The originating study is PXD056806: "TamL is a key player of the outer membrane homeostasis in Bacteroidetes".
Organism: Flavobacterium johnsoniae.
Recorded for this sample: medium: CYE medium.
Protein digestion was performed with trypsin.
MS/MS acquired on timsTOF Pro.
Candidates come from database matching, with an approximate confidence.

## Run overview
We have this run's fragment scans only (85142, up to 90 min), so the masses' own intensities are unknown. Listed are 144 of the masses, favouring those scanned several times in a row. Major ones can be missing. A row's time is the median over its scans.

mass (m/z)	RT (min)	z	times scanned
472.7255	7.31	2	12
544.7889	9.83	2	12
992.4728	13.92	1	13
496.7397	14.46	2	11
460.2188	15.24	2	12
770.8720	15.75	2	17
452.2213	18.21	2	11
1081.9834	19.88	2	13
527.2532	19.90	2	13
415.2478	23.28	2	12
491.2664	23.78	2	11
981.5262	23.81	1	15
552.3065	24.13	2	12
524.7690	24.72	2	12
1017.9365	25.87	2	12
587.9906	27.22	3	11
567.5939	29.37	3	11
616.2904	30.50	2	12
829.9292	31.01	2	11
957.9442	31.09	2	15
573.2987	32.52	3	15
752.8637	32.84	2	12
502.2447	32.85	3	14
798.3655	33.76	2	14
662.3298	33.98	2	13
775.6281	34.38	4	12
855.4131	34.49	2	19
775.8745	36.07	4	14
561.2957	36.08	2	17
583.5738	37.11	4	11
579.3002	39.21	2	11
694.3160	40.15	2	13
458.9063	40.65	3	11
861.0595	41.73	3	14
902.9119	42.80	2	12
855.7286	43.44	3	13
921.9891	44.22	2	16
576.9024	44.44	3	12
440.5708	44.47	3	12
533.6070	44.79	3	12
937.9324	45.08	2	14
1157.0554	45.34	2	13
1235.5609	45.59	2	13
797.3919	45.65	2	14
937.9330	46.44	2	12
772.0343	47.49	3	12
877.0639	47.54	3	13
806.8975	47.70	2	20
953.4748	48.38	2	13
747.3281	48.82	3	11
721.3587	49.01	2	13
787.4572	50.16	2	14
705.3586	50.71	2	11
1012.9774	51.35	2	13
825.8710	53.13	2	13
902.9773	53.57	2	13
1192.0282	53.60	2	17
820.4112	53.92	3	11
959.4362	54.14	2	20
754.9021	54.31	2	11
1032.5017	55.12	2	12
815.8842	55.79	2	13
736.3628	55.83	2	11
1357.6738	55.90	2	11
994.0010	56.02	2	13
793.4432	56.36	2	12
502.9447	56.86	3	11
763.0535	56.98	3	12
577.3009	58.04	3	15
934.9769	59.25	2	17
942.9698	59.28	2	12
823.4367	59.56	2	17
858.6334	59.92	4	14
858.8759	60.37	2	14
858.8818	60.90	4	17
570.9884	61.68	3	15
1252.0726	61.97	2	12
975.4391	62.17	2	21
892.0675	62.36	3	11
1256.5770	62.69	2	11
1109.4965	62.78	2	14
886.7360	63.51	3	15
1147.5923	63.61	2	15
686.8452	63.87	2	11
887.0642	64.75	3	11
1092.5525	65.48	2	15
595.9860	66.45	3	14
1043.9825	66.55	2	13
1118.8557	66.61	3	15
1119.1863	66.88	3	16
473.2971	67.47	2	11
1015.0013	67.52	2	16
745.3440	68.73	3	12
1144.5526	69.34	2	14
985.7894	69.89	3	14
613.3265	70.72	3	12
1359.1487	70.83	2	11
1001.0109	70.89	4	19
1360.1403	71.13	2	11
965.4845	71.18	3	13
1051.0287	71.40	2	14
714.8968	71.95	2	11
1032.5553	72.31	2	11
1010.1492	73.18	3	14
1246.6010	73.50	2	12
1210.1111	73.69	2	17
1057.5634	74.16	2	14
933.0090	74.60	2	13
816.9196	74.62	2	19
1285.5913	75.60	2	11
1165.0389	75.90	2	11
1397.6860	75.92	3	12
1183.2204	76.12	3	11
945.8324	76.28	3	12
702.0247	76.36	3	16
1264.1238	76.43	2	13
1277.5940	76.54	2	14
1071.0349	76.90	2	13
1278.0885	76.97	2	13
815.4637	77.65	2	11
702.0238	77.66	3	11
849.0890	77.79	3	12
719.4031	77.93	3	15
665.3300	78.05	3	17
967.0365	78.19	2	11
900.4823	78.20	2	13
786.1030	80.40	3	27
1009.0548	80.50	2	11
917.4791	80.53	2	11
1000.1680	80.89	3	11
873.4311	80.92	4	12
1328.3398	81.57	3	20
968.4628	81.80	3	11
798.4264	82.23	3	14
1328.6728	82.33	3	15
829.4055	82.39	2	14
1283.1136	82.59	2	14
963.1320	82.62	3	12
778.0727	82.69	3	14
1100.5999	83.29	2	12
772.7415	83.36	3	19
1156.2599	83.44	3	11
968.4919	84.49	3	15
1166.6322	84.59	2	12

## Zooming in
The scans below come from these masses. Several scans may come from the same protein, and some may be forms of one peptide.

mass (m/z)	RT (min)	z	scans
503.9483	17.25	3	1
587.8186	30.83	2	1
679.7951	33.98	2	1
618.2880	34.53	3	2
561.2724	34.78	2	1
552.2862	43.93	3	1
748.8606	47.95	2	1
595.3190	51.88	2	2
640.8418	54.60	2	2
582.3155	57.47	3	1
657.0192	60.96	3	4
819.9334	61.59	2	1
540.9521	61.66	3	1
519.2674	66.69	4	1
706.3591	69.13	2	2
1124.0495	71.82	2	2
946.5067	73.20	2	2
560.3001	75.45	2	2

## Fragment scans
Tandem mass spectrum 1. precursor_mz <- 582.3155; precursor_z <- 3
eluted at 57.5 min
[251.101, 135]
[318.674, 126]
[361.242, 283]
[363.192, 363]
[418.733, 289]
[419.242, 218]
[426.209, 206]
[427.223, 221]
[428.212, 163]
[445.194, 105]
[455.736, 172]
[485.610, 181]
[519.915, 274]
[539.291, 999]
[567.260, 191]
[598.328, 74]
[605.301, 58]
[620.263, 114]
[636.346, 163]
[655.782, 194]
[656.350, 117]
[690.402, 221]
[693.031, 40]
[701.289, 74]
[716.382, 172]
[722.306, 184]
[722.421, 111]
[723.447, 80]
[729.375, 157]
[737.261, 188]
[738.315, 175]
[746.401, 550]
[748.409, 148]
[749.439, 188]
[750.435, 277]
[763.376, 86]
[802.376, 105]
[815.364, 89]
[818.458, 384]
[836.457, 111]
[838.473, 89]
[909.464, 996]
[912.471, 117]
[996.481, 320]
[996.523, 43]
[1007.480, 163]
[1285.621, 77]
Fragment matches: y3 +TLK 361.24, y7 746.40, y8 +Y 909.46, y9 +S 996.48, b4 426.21, b5 +I 539.29, b6 +P 636.35, b6++ 318.67, b7 +L 749.44, b8 +S 836.46, b8++ 418.73, b12 1285.62, y7-NH3 729.38, b8-H2O 818.46, int(SY) 251.10
Best hit: GRPDIPLSYGDNVTLK
Posterior probability: 99%

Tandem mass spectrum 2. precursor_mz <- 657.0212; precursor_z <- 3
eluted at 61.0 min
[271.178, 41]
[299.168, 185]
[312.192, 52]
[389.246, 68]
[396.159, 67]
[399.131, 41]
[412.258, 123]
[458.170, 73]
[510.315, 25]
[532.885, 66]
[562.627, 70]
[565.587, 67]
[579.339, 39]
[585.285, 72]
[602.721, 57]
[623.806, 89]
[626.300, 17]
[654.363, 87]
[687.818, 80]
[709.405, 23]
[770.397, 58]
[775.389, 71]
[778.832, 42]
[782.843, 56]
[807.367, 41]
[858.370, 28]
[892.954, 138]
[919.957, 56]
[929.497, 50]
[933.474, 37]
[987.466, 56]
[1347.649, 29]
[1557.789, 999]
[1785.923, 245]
Fragment matches: y3 +LTR 389.25, y10++ 623.81, y11 +T 1347.65, y13 +PL 1557.79, y15++ +NI 892.95, b3 +LAN 299.17, b4 +I 412.26, y13-H2O++ 770.40, y16-NH3++ 919.96, a3 271.18, int(PLT) 312.19
Best hit: LANIPLTPEDKEMQLTR
Posterior probability: 90%

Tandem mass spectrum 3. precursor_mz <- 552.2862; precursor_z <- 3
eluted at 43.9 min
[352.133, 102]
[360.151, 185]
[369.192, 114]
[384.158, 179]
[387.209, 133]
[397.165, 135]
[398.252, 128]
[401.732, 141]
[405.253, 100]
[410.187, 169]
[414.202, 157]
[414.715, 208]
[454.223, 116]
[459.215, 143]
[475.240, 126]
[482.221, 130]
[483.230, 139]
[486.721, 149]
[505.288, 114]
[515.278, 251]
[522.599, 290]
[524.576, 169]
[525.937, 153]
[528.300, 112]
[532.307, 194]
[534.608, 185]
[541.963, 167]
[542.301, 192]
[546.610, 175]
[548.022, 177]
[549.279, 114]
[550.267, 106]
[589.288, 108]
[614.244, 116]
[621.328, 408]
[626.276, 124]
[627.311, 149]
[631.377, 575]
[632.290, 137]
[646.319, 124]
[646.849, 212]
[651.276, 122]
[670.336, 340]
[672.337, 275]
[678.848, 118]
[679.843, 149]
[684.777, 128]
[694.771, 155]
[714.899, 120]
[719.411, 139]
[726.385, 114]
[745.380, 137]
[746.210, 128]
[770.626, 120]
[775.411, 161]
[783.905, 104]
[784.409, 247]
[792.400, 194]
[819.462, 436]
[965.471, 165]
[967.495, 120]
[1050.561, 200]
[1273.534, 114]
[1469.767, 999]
Fragment matches: y5 532.31, y6 +V 631.38, y8 +TS 819.46, y11++ +KFM(ox) 621.33, y12++ +D 678.85, y13 +L 1469.77, y14++ +N 792.40, b4 414.20, b5 +K 542.30, y5-NH3 515.28, y9-NH3++ 475.24, y12-CH4SO++ 646.85, y12-NH3++ 670.34, y13-H2O++ 726.39, y14-NH3++ 783.91, b4-NH3 397.17, b6-NH3 672.34, b7-NH3++ 410.19, p-NH3+++ 546.61
Best hit: ANLDKFM(ox)TSVQGSIK
Posterior probability: 99%

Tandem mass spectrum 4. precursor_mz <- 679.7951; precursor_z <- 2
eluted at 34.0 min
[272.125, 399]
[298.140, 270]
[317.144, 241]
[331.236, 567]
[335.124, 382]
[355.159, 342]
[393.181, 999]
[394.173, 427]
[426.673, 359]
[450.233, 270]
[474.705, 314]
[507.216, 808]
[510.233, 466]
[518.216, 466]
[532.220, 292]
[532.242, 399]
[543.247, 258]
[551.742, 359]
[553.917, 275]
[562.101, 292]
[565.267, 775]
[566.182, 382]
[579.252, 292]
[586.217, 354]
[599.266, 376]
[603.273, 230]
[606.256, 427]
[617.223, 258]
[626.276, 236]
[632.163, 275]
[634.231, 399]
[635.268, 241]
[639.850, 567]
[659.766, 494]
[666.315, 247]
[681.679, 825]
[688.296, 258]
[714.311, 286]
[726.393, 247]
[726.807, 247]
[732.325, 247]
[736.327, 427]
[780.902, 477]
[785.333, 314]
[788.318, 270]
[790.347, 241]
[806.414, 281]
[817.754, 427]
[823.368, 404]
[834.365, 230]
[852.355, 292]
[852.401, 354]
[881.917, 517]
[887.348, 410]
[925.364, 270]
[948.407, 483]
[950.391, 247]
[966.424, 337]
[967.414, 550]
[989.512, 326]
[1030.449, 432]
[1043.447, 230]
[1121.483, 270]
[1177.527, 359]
Fragment matches: y4 393.18, y5 +N 507.22, y6 +Q 635.27, y7 +T 736.33, y8 +S 823.37, y10 +GY 1043.45, b9 966.42, b12 +PGG 1177.53, b3-H2O 298.14, b4-H2O 355.16, b5-H2O 518.22, b8-H2O 834.37, b9-H2O 948.41
Best hit: ESVGYSTQNPGGY
Posterior probability: 99%

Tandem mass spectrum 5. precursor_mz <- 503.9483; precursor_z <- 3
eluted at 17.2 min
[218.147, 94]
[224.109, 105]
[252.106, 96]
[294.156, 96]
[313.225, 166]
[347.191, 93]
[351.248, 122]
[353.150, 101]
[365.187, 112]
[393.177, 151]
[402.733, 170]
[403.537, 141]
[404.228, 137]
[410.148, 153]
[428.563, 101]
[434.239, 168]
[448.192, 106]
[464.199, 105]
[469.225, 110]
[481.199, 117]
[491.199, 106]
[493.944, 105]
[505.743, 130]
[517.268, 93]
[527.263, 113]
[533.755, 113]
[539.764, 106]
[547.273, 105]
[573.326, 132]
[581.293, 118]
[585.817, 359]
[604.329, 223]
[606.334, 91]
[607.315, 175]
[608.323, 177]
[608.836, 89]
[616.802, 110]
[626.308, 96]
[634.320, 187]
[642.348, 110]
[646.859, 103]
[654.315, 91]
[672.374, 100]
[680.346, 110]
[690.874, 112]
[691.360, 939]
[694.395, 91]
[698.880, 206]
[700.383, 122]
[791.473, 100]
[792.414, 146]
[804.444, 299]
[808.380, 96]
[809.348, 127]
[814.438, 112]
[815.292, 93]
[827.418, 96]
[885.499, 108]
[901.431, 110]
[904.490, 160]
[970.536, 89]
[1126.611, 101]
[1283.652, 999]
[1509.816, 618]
Fragment matches: y2 +AK 218.15, y3 +E 347.19, y5 +KE 604.33, y6 +S 691.36, y7 +L 804.44, y11 1283.65, y12++ +I 698.88, b5 607.32, y5-NH3++ 294.16, y8-H2O 885.50, b10-H2O++ 573.33, a3 313.23, p 1509.82
Best hit: LINHEVLSKEEAK
Posterior probability: 99%

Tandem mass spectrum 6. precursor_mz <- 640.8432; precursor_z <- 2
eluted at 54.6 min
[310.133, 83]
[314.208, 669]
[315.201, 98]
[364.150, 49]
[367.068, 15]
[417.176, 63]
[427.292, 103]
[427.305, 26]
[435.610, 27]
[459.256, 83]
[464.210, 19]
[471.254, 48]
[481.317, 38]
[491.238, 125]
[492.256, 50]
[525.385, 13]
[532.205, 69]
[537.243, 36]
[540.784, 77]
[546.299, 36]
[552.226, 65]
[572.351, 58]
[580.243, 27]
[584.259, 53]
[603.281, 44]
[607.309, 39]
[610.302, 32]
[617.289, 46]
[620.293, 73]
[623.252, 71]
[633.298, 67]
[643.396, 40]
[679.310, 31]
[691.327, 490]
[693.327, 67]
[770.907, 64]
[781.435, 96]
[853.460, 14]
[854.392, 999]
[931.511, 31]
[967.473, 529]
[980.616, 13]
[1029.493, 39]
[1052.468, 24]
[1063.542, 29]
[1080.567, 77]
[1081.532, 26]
Fragment matches: y6 620.29, y7 +A 691.33, y8 +Y 854.39, y9 +I 967.47, y10 +L 1080.57, y10++ 540.78, b3 +SIL 314.21, b4 +I 427.29, y10-NH3 1063.54, b5-H2O 572.35, int(YAE) 364.15
Best hit: SILIYAESAEGK
Posterior probability: 99%

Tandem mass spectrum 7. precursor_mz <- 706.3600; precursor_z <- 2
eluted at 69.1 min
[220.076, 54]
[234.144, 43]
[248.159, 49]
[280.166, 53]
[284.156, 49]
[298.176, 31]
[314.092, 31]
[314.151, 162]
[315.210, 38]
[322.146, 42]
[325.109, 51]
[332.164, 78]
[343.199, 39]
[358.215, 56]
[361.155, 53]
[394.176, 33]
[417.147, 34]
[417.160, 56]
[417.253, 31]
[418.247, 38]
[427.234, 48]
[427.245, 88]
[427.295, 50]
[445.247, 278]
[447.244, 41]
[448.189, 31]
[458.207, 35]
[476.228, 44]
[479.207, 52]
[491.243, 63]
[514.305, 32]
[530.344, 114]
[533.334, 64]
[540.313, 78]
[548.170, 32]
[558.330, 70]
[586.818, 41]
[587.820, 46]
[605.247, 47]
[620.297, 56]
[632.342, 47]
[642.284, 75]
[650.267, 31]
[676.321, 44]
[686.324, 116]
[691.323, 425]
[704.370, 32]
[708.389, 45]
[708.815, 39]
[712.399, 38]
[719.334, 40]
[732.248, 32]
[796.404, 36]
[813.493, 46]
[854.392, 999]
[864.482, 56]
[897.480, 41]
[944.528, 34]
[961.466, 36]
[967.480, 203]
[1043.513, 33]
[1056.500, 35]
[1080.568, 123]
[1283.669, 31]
Compared with scan 6, this peptide measures about 131.03 Da heavier. Recurring here: scan 6's y6, y7, y8, y9 and y10. Shifted by that mass: scan 6's b3 to 445.25 (b4 here), b4 to 558.33 (b5 here).
Fragment matches: y5 491.24, y6 +E 620.30, y7 +A 691.32, y8 +Y 854.39, y9 +I 967.48, y10 +L 1080.57, b3 +MSI 332.16, b4 +L 445.25, b5 +I 558.33, b3-H2O 314.15, b4-H2O 427.23, b5-H2O 540.31, a4 417.25, int(ESAE) 417.16
Best hit: MSILIYAESAEGK
Posterior probability: 99%

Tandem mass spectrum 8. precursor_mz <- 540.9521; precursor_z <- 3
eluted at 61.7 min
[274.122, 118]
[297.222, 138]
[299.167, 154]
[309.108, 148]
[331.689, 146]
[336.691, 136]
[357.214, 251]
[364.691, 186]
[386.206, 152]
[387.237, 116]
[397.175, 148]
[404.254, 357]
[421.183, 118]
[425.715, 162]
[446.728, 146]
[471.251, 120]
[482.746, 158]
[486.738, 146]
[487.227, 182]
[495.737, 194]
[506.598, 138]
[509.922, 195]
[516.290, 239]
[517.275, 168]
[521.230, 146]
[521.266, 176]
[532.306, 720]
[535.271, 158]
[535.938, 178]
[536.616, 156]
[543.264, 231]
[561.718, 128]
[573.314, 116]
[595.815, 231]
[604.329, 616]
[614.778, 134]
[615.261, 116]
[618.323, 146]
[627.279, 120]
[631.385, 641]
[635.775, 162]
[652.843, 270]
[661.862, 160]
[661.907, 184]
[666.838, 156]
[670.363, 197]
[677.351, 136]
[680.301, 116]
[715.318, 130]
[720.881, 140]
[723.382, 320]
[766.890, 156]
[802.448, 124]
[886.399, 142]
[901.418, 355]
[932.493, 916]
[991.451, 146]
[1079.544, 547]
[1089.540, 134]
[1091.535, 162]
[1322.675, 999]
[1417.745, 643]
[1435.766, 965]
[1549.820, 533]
Relative to scan 3, this peptide measures about 34.00 Da lighter. Recurring here: scan 3's y5 and y6. Moved by the same mass, divided by the ion's charge: scan 3's y11++ to 604.33, y13 to 1435.77.
Fragment matches: y4 404.25, y5 +Q 532.31, y6 +V 631.39, y9 +MT(-h2o)S 932.49, y10 +F 1079.54, y11++ +K 604.33, y12 +D 1322.68, y13 +L 1435.77, y14 +N 1549.82, y14+++ 517.28, b3 +ANL 299.17, b9++ 495.74, b10 +V 1089.54, y11-NH3++ 595.82, y12-H2O++ 652.84, y13-H2O 1417.75, y14-NH3++ 766.89, b4-NH3 397.18, b8-NH3 886.40, b9-H2O++ 486.74, b9-NH3++ 487.23, p-NH3+++ 535.27, int(LDK) 357.21, int(QGSI) 386.21
Best hit: ANLDKFMT(-h2o)SVQGSIK
Posterior probability: 55%
Alternatives: ANLDKFMTS(-h2o)VQGSIK (35%)

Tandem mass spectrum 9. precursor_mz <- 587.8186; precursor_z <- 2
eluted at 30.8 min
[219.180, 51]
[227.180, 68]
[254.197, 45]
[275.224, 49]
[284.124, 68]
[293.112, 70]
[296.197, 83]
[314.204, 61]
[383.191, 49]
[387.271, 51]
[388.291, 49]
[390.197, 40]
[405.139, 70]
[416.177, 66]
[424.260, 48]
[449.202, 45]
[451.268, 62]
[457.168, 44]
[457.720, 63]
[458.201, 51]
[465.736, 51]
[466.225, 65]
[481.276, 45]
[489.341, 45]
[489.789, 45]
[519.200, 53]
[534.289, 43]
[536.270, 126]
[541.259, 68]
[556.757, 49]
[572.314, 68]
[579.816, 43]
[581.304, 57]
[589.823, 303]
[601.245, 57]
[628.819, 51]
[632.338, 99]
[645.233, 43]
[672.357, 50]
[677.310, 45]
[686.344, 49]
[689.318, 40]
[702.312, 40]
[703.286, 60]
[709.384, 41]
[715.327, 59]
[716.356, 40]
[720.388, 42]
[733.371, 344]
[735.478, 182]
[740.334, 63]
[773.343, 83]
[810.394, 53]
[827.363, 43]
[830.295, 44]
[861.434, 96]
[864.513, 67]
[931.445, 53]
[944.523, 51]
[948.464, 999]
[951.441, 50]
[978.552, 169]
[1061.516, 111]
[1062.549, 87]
Fragment matches: y4 390.20, y7 +TEI 733.37, y8 +Q 861.43, y9 +S 948.46, b2 +LL 227.18, b3 +S 314.20, b6 +QTE 672.36, y7-NH3 716.36, y9-NH3 931.45, y9-H2O++ 465.74, y9-NH3++ 466.23, b3-H2O 296.20, b4-H2O 424.26
Best hit: LLSQTEIEGGK
Posterior probability: 99%

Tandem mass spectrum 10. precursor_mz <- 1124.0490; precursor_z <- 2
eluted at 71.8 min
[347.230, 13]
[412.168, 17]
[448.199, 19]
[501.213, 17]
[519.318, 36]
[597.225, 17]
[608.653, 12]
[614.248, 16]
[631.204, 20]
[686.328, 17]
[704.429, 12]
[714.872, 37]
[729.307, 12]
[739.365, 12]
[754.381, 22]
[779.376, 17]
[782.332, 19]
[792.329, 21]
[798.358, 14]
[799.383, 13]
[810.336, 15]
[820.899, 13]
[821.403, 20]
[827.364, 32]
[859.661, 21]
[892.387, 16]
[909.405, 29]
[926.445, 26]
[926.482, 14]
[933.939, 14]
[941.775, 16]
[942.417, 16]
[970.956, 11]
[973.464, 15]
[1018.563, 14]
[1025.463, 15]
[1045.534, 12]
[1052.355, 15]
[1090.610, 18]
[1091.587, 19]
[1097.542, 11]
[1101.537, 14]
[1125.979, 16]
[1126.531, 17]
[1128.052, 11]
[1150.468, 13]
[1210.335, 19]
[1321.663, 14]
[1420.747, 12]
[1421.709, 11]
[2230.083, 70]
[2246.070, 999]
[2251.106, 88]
Fragment matches: y3 +VTK 347.23, y5 +AT 519.32, y11 1090.61, y13 +C(cam)A 1321.66, y14 +V 1420.75, b6 614.25, b8 +NV 827.36, b9 +V 926.45, b6-NH3 597.23, b8-NH3 810.34, b9-NH3 909.41
Best hit: GNEAQNNVVC(cam)ANAAMAIATVTK
Posterior probability: 90%

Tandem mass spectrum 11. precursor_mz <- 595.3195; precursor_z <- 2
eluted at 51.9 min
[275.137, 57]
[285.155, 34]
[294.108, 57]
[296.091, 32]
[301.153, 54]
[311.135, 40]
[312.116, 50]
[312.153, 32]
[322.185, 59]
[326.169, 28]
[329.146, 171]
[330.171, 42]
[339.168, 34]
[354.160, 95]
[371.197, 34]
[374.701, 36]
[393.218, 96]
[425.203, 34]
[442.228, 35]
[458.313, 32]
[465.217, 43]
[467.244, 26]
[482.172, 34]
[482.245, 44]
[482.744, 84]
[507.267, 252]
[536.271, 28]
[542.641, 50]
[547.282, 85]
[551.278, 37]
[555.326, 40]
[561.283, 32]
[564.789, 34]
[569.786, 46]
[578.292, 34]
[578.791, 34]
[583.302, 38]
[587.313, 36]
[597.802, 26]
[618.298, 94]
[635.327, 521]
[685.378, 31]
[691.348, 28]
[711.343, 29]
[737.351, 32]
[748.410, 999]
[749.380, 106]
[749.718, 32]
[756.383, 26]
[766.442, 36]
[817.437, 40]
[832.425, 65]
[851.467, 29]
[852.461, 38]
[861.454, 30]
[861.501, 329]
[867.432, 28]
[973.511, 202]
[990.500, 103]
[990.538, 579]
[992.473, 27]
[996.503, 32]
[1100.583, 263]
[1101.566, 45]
Fragment matches: y2 +FR 322.19, y3 +A 393.22, y4 +N 507.27, y5 +Q 635.33, y6 +L 748.41, y6++ 374.70, y7 +I 861.50, y8 +E 990.54, b3 +AQE 329.15, b4 +I 442.23, y5-NH3 618.30, y8-NH3 973.51, y9-H2O 1100.58, y9-NH3 1101.57, y9-NH3++ 551.28, b3-H2O 311.14, b3-NH3 312.12, b4-NH3 425.20, a3 301.15
Best hit: AQEILQNAFR
Posterior probability: 99%

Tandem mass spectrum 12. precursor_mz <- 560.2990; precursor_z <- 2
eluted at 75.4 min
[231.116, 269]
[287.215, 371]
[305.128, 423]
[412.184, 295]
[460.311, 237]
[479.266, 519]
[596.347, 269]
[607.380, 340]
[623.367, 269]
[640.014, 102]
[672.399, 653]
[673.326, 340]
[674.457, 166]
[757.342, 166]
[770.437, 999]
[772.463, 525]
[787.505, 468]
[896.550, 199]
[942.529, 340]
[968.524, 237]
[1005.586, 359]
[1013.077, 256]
Fragment matches: y4 460.31, y5 +F 607.38, y6 +Y 770.44, int(YFT) 412.18
Best hit: AFMYFTLVK
Posterior probability: 90%

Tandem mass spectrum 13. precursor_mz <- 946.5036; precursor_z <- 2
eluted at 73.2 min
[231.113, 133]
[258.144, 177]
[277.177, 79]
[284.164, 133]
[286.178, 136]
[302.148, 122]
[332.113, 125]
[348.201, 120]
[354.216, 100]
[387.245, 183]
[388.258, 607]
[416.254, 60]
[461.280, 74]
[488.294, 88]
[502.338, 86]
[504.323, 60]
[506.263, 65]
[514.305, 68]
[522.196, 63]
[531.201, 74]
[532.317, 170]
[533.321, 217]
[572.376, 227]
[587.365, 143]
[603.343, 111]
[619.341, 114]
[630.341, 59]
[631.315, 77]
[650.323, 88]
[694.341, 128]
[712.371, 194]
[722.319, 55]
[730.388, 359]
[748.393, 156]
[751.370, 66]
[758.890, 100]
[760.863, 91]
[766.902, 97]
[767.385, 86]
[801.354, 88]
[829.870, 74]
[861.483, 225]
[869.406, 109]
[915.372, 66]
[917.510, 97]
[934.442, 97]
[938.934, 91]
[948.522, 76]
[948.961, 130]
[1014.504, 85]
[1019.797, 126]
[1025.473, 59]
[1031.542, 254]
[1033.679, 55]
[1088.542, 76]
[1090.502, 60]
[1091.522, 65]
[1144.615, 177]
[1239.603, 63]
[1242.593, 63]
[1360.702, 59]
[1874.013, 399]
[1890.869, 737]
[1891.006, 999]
Fragment matches: y3 +IQK 388.26, y5 +AI 572.38, y9 1031.54, y10 +I 1144.62, y12 +SE 1360.70, y14++ +TA 766.90, b4 461.28, b5 +A 532.32, b6 +S 619.34, b7 +E 748.39, b8 +I 861.48, y2-NH3 258.14, y9-NH3 1014.50, b5-H2O 514.31, b7-H2O 730.39, a5 504.32
Best hit: LVFTASEIDNTEAIIQK
Posterior probability: 99%

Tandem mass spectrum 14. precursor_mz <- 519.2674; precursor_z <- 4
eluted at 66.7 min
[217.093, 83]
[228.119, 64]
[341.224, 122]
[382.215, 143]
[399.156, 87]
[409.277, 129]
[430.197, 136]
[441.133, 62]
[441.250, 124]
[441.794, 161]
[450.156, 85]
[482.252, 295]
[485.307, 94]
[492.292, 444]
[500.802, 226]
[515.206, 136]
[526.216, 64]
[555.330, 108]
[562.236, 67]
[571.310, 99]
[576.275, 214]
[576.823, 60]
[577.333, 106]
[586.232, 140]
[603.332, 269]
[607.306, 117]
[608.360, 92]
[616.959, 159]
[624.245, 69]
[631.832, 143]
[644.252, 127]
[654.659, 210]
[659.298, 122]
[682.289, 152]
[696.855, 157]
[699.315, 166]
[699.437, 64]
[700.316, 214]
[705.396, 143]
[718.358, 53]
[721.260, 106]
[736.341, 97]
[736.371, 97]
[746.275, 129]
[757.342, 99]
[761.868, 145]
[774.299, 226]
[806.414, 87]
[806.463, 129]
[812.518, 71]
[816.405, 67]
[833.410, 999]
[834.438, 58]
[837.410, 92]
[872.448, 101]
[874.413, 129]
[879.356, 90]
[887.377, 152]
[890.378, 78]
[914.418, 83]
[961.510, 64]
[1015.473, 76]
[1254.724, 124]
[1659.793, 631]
Fragment matches: y4 492.29, y6 +ED 736.37, y7 +P 833.41, y8 +K 961.51, y10++ +MI 603.33, y11++ +G 631.83, y13++ +ME 761.87, y14 +H 1659.79, y6-H2O 718.36, y7-NH3 816.41, int(PEDFGI) 659.30
Best hit: IITSHMEGMIKPEDFGIR
Posterior probability: 90%

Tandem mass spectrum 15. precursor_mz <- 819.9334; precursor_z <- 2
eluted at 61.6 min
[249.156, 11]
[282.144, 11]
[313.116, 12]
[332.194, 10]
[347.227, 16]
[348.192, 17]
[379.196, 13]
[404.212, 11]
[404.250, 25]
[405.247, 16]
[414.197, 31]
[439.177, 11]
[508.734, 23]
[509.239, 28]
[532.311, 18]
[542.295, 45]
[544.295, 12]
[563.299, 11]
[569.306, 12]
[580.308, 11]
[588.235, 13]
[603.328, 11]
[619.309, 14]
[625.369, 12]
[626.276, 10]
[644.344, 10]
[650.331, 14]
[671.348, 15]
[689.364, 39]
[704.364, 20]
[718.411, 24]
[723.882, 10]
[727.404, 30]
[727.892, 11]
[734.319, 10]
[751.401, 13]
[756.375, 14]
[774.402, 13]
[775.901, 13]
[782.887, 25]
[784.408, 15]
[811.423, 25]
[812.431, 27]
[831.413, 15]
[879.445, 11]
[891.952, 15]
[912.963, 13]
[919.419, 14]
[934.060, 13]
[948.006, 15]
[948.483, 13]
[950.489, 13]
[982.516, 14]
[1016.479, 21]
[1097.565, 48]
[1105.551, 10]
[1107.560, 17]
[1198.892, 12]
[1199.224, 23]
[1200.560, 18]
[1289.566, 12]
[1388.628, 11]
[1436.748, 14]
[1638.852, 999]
Relative to scan 3, the neutral mass is about 15.98 Da lighter. The peaks in common include that scan's b4, b5 and y5. Shifted by that mass, divided by the ion's charge: that scan's y14++ to 784.41.
Fragment matches: y3 +SIK 347.23, y4 +G 404.25, y5 +Q 532.31, y7 +SV 718.41, y9 +MT 950.49, y10 +F 1097.57, y13++ +LDK 727.40, y14++ +N 784.41, b4 414.20, b5 +K 542.30, b6 +F 689.36, b10 1107.56, y13-NH3 1436.75, y14-NH3++ 775.90, b3-NH3 282.14, b6-H2O 671.35, p-NH3++ 811.42, p 1638.85
Best hit: ANLDKFMTSVQGSIK
Posterior probability: 99%

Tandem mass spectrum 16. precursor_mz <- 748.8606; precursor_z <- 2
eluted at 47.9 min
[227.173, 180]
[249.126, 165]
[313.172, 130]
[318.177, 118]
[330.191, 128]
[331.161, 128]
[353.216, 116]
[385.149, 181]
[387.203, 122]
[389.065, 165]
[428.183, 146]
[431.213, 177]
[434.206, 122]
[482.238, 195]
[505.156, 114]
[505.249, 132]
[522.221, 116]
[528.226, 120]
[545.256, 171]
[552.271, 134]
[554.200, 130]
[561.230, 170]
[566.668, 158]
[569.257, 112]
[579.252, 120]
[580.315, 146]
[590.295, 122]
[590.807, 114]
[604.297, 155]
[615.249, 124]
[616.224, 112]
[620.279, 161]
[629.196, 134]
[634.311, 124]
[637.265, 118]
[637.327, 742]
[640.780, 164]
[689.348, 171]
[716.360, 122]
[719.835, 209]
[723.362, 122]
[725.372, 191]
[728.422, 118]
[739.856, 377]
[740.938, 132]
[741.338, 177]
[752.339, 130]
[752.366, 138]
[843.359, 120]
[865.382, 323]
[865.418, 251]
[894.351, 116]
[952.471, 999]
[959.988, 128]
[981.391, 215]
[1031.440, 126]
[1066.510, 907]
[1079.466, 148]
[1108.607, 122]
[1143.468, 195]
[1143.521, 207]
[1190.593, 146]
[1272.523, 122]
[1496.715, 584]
Fragment matches: y3 +NGK 318.18, y5 +VY 580.32, y6 +G 637.33, y7 +D 752.37, y9 +SL 952.47, y10 +N 1066.51, y11++ +L 590.30, b4 431.21, b5 +N 545.26, y13-H2O++ 689.35, b5-NH3 528.23, b8-NH3 843.36, p-H2O++ 739.86, p 1496.72, int(GVYN) 434.21
Best hit: TSELNSLDGVYNGK
Posterior probability: 99%

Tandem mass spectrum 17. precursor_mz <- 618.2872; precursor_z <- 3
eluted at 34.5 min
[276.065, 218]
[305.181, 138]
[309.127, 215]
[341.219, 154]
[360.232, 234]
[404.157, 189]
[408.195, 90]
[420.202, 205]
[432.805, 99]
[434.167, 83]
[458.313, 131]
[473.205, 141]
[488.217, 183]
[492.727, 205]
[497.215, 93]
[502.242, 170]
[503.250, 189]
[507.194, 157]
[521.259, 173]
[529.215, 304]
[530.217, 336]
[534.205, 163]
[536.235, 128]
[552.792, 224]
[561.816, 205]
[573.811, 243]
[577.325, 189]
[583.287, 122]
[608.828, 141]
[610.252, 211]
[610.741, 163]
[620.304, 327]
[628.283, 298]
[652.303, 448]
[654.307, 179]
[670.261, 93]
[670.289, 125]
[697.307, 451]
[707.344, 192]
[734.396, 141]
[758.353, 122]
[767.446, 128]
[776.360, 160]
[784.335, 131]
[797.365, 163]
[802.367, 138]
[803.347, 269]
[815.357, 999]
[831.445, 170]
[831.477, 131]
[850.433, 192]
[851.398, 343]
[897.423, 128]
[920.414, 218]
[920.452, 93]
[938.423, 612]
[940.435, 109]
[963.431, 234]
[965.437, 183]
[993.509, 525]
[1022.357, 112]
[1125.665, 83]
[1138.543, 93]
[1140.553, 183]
Fragment matches: y5 620.30, y6 +S 707.34, y8 +GS 851.40, y9 +S 938.42, y11 +SI 1138.54, b3 +HGN 309.13, b5 +YG 529.22, b6 +V 628.28, y7-H2O 776.36, y9-H2O 920.41, y13-NH3++ 654.31, b7-H2O 697.31, b8-H2O 784.34, b9-H2O 897.42, b10-H2O++ 492.73
Best hit: HGNYGVSSISGSSNVMEK
Posterior probability: 90%

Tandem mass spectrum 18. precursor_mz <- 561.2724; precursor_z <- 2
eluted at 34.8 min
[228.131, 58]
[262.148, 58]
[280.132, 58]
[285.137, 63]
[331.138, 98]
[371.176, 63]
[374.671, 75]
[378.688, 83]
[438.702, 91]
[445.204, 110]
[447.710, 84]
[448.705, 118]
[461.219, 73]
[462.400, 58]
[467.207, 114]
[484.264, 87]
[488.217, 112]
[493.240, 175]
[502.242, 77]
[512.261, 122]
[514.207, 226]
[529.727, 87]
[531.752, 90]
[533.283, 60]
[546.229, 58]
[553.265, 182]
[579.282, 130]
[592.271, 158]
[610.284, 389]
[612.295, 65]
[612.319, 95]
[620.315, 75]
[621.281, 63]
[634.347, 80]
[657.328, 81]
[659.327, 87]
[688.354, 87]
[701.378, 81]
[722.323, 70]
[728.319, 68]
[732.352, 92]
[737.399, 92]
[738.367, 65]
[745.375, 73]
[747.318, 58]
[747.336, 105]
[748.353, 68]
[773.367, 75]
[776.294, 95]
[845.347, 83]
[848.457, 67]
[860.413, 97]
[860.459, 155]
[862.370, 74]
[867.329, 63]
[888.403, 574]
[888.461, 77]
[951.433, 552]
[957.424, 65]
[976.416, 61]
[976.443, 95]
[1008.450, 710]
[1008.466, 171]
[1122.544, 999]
Fragment matches: y5 610.28, y6 +H 747.34, y7++ +F 447.71, y8 +G 951.43, y9 +G 1008.45, b3 +LGG 228.13, b5 +FH 512.26, b6 +F 659.33, b7 +N 773.37, b8 +D 888.40, b9++ +S 488.22, y4-H2O 445.20, y5-H2O 592.27, y7-H2O++ 438.70, y8-H2O++ 467.21, b9-H2O 957.42, a5 484.26, a7 745.38
Best hit: LGGFHFNDSK
Posterior probability: 99%

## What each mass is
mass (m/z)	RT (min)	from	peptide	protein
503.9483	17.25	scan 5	LINHEVLSKEEAK	trpD
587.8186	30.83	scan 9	LLSQTEIEGGK	trpD
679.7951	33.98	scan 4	ESVGYSTQNPGGY	Starch-binding associating with outer membrane (A0A1M5M536)
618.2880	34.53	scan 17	HGNYGVSSISGSSNVMEK	trpD
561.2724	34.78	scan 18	LGGFHFNDSK	L-rhamnose isomerase / sugar isomerase (A0A1M5TXK0)
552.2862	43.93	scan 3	ANLDKFM(ox)TSVQGSIK	Outer membrane transport energization protein ExbB (A0A1M5T6X2)
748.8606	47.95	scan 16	TSELNSLDGVYNGK	Hypothetical lipoprotein (A5FK45)
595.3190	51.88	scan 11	AQEILQNAFR	L-rhamnose isomerase / sugar isomerase (A0A1M5TXK0)
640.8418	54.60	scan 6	SILIYAESAEGK	Electron transfer flavoprotein, alpha subunit (A5FJW0)
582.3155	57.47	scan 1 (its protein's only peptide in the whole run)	GRPDIPLSYGDNVTLK	Glycosyl hydrolases family 28 (A0A1M5TZ81) (rests on one peptide)
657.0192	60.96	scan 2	LANIPLTPEDKEMQLTR	Starch-binding associating with outer membrane (A0A1M5M536)
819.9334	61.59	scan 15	ANLDKFMTSVQGSIK	Outer membrane transport energization protein ExbB (A0A1M5T6X2)
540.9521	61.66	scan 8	ANLDKFMT(-h2o)SVQGSIK (site uncertain)	Outer membrane transport energization protein ExbB (A0A1M5T6X2)
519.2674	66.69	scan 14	IITSHMEGMIKPEDFGIR	trpD
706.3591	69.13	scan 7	MSILIYAESAEGK	Electron transfer flavoprotein, alpha subunit (A5FJW0)
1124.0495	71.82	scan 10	GNEAQNNVVC(cam)ANAAMAIATVTK	trpD
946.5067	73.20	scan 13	LVFTASEIDNTEAIIQK	L-rhamnose isomerase / sugar isomerase (A0A1M5TXK0)
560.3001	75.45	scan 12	AFMYFTLVK	Starch-binding associating with outer membrane (A0A1M5M536)

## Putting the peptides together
- Scans 2, 4 and 12: 3 peptides of Starch-binding associating with outer membrane (SAMN05444388_10451, A0A1M5M536). These scans cover residues 148-156, 167-183 and 475-487 of its 487 residues.
- Scans 5, 9, 10, 14 and 17: 5 peptides of Anthranilate phosphoribosyltransferase (trpD, A5FA70). These scans cover residues 8-20, 108-125, 233-261 and 278-299 of its 330 residues.
- Scans 6 and 7: 2 peptides of Electron transfer flavoprotein, alpha subunit (Fjoh_1473, A5FJW0). These scans cover residues 1-13 of its 322 residues.
- Scans 11, 13 and 18: 3 peptides of L-rhamnose isomerase / sugar isomerase (SAMN05444388_11284, A0A1M5TXK0). These scans cover residues 23-39, 271-280 and 369-378 of its 424 residues.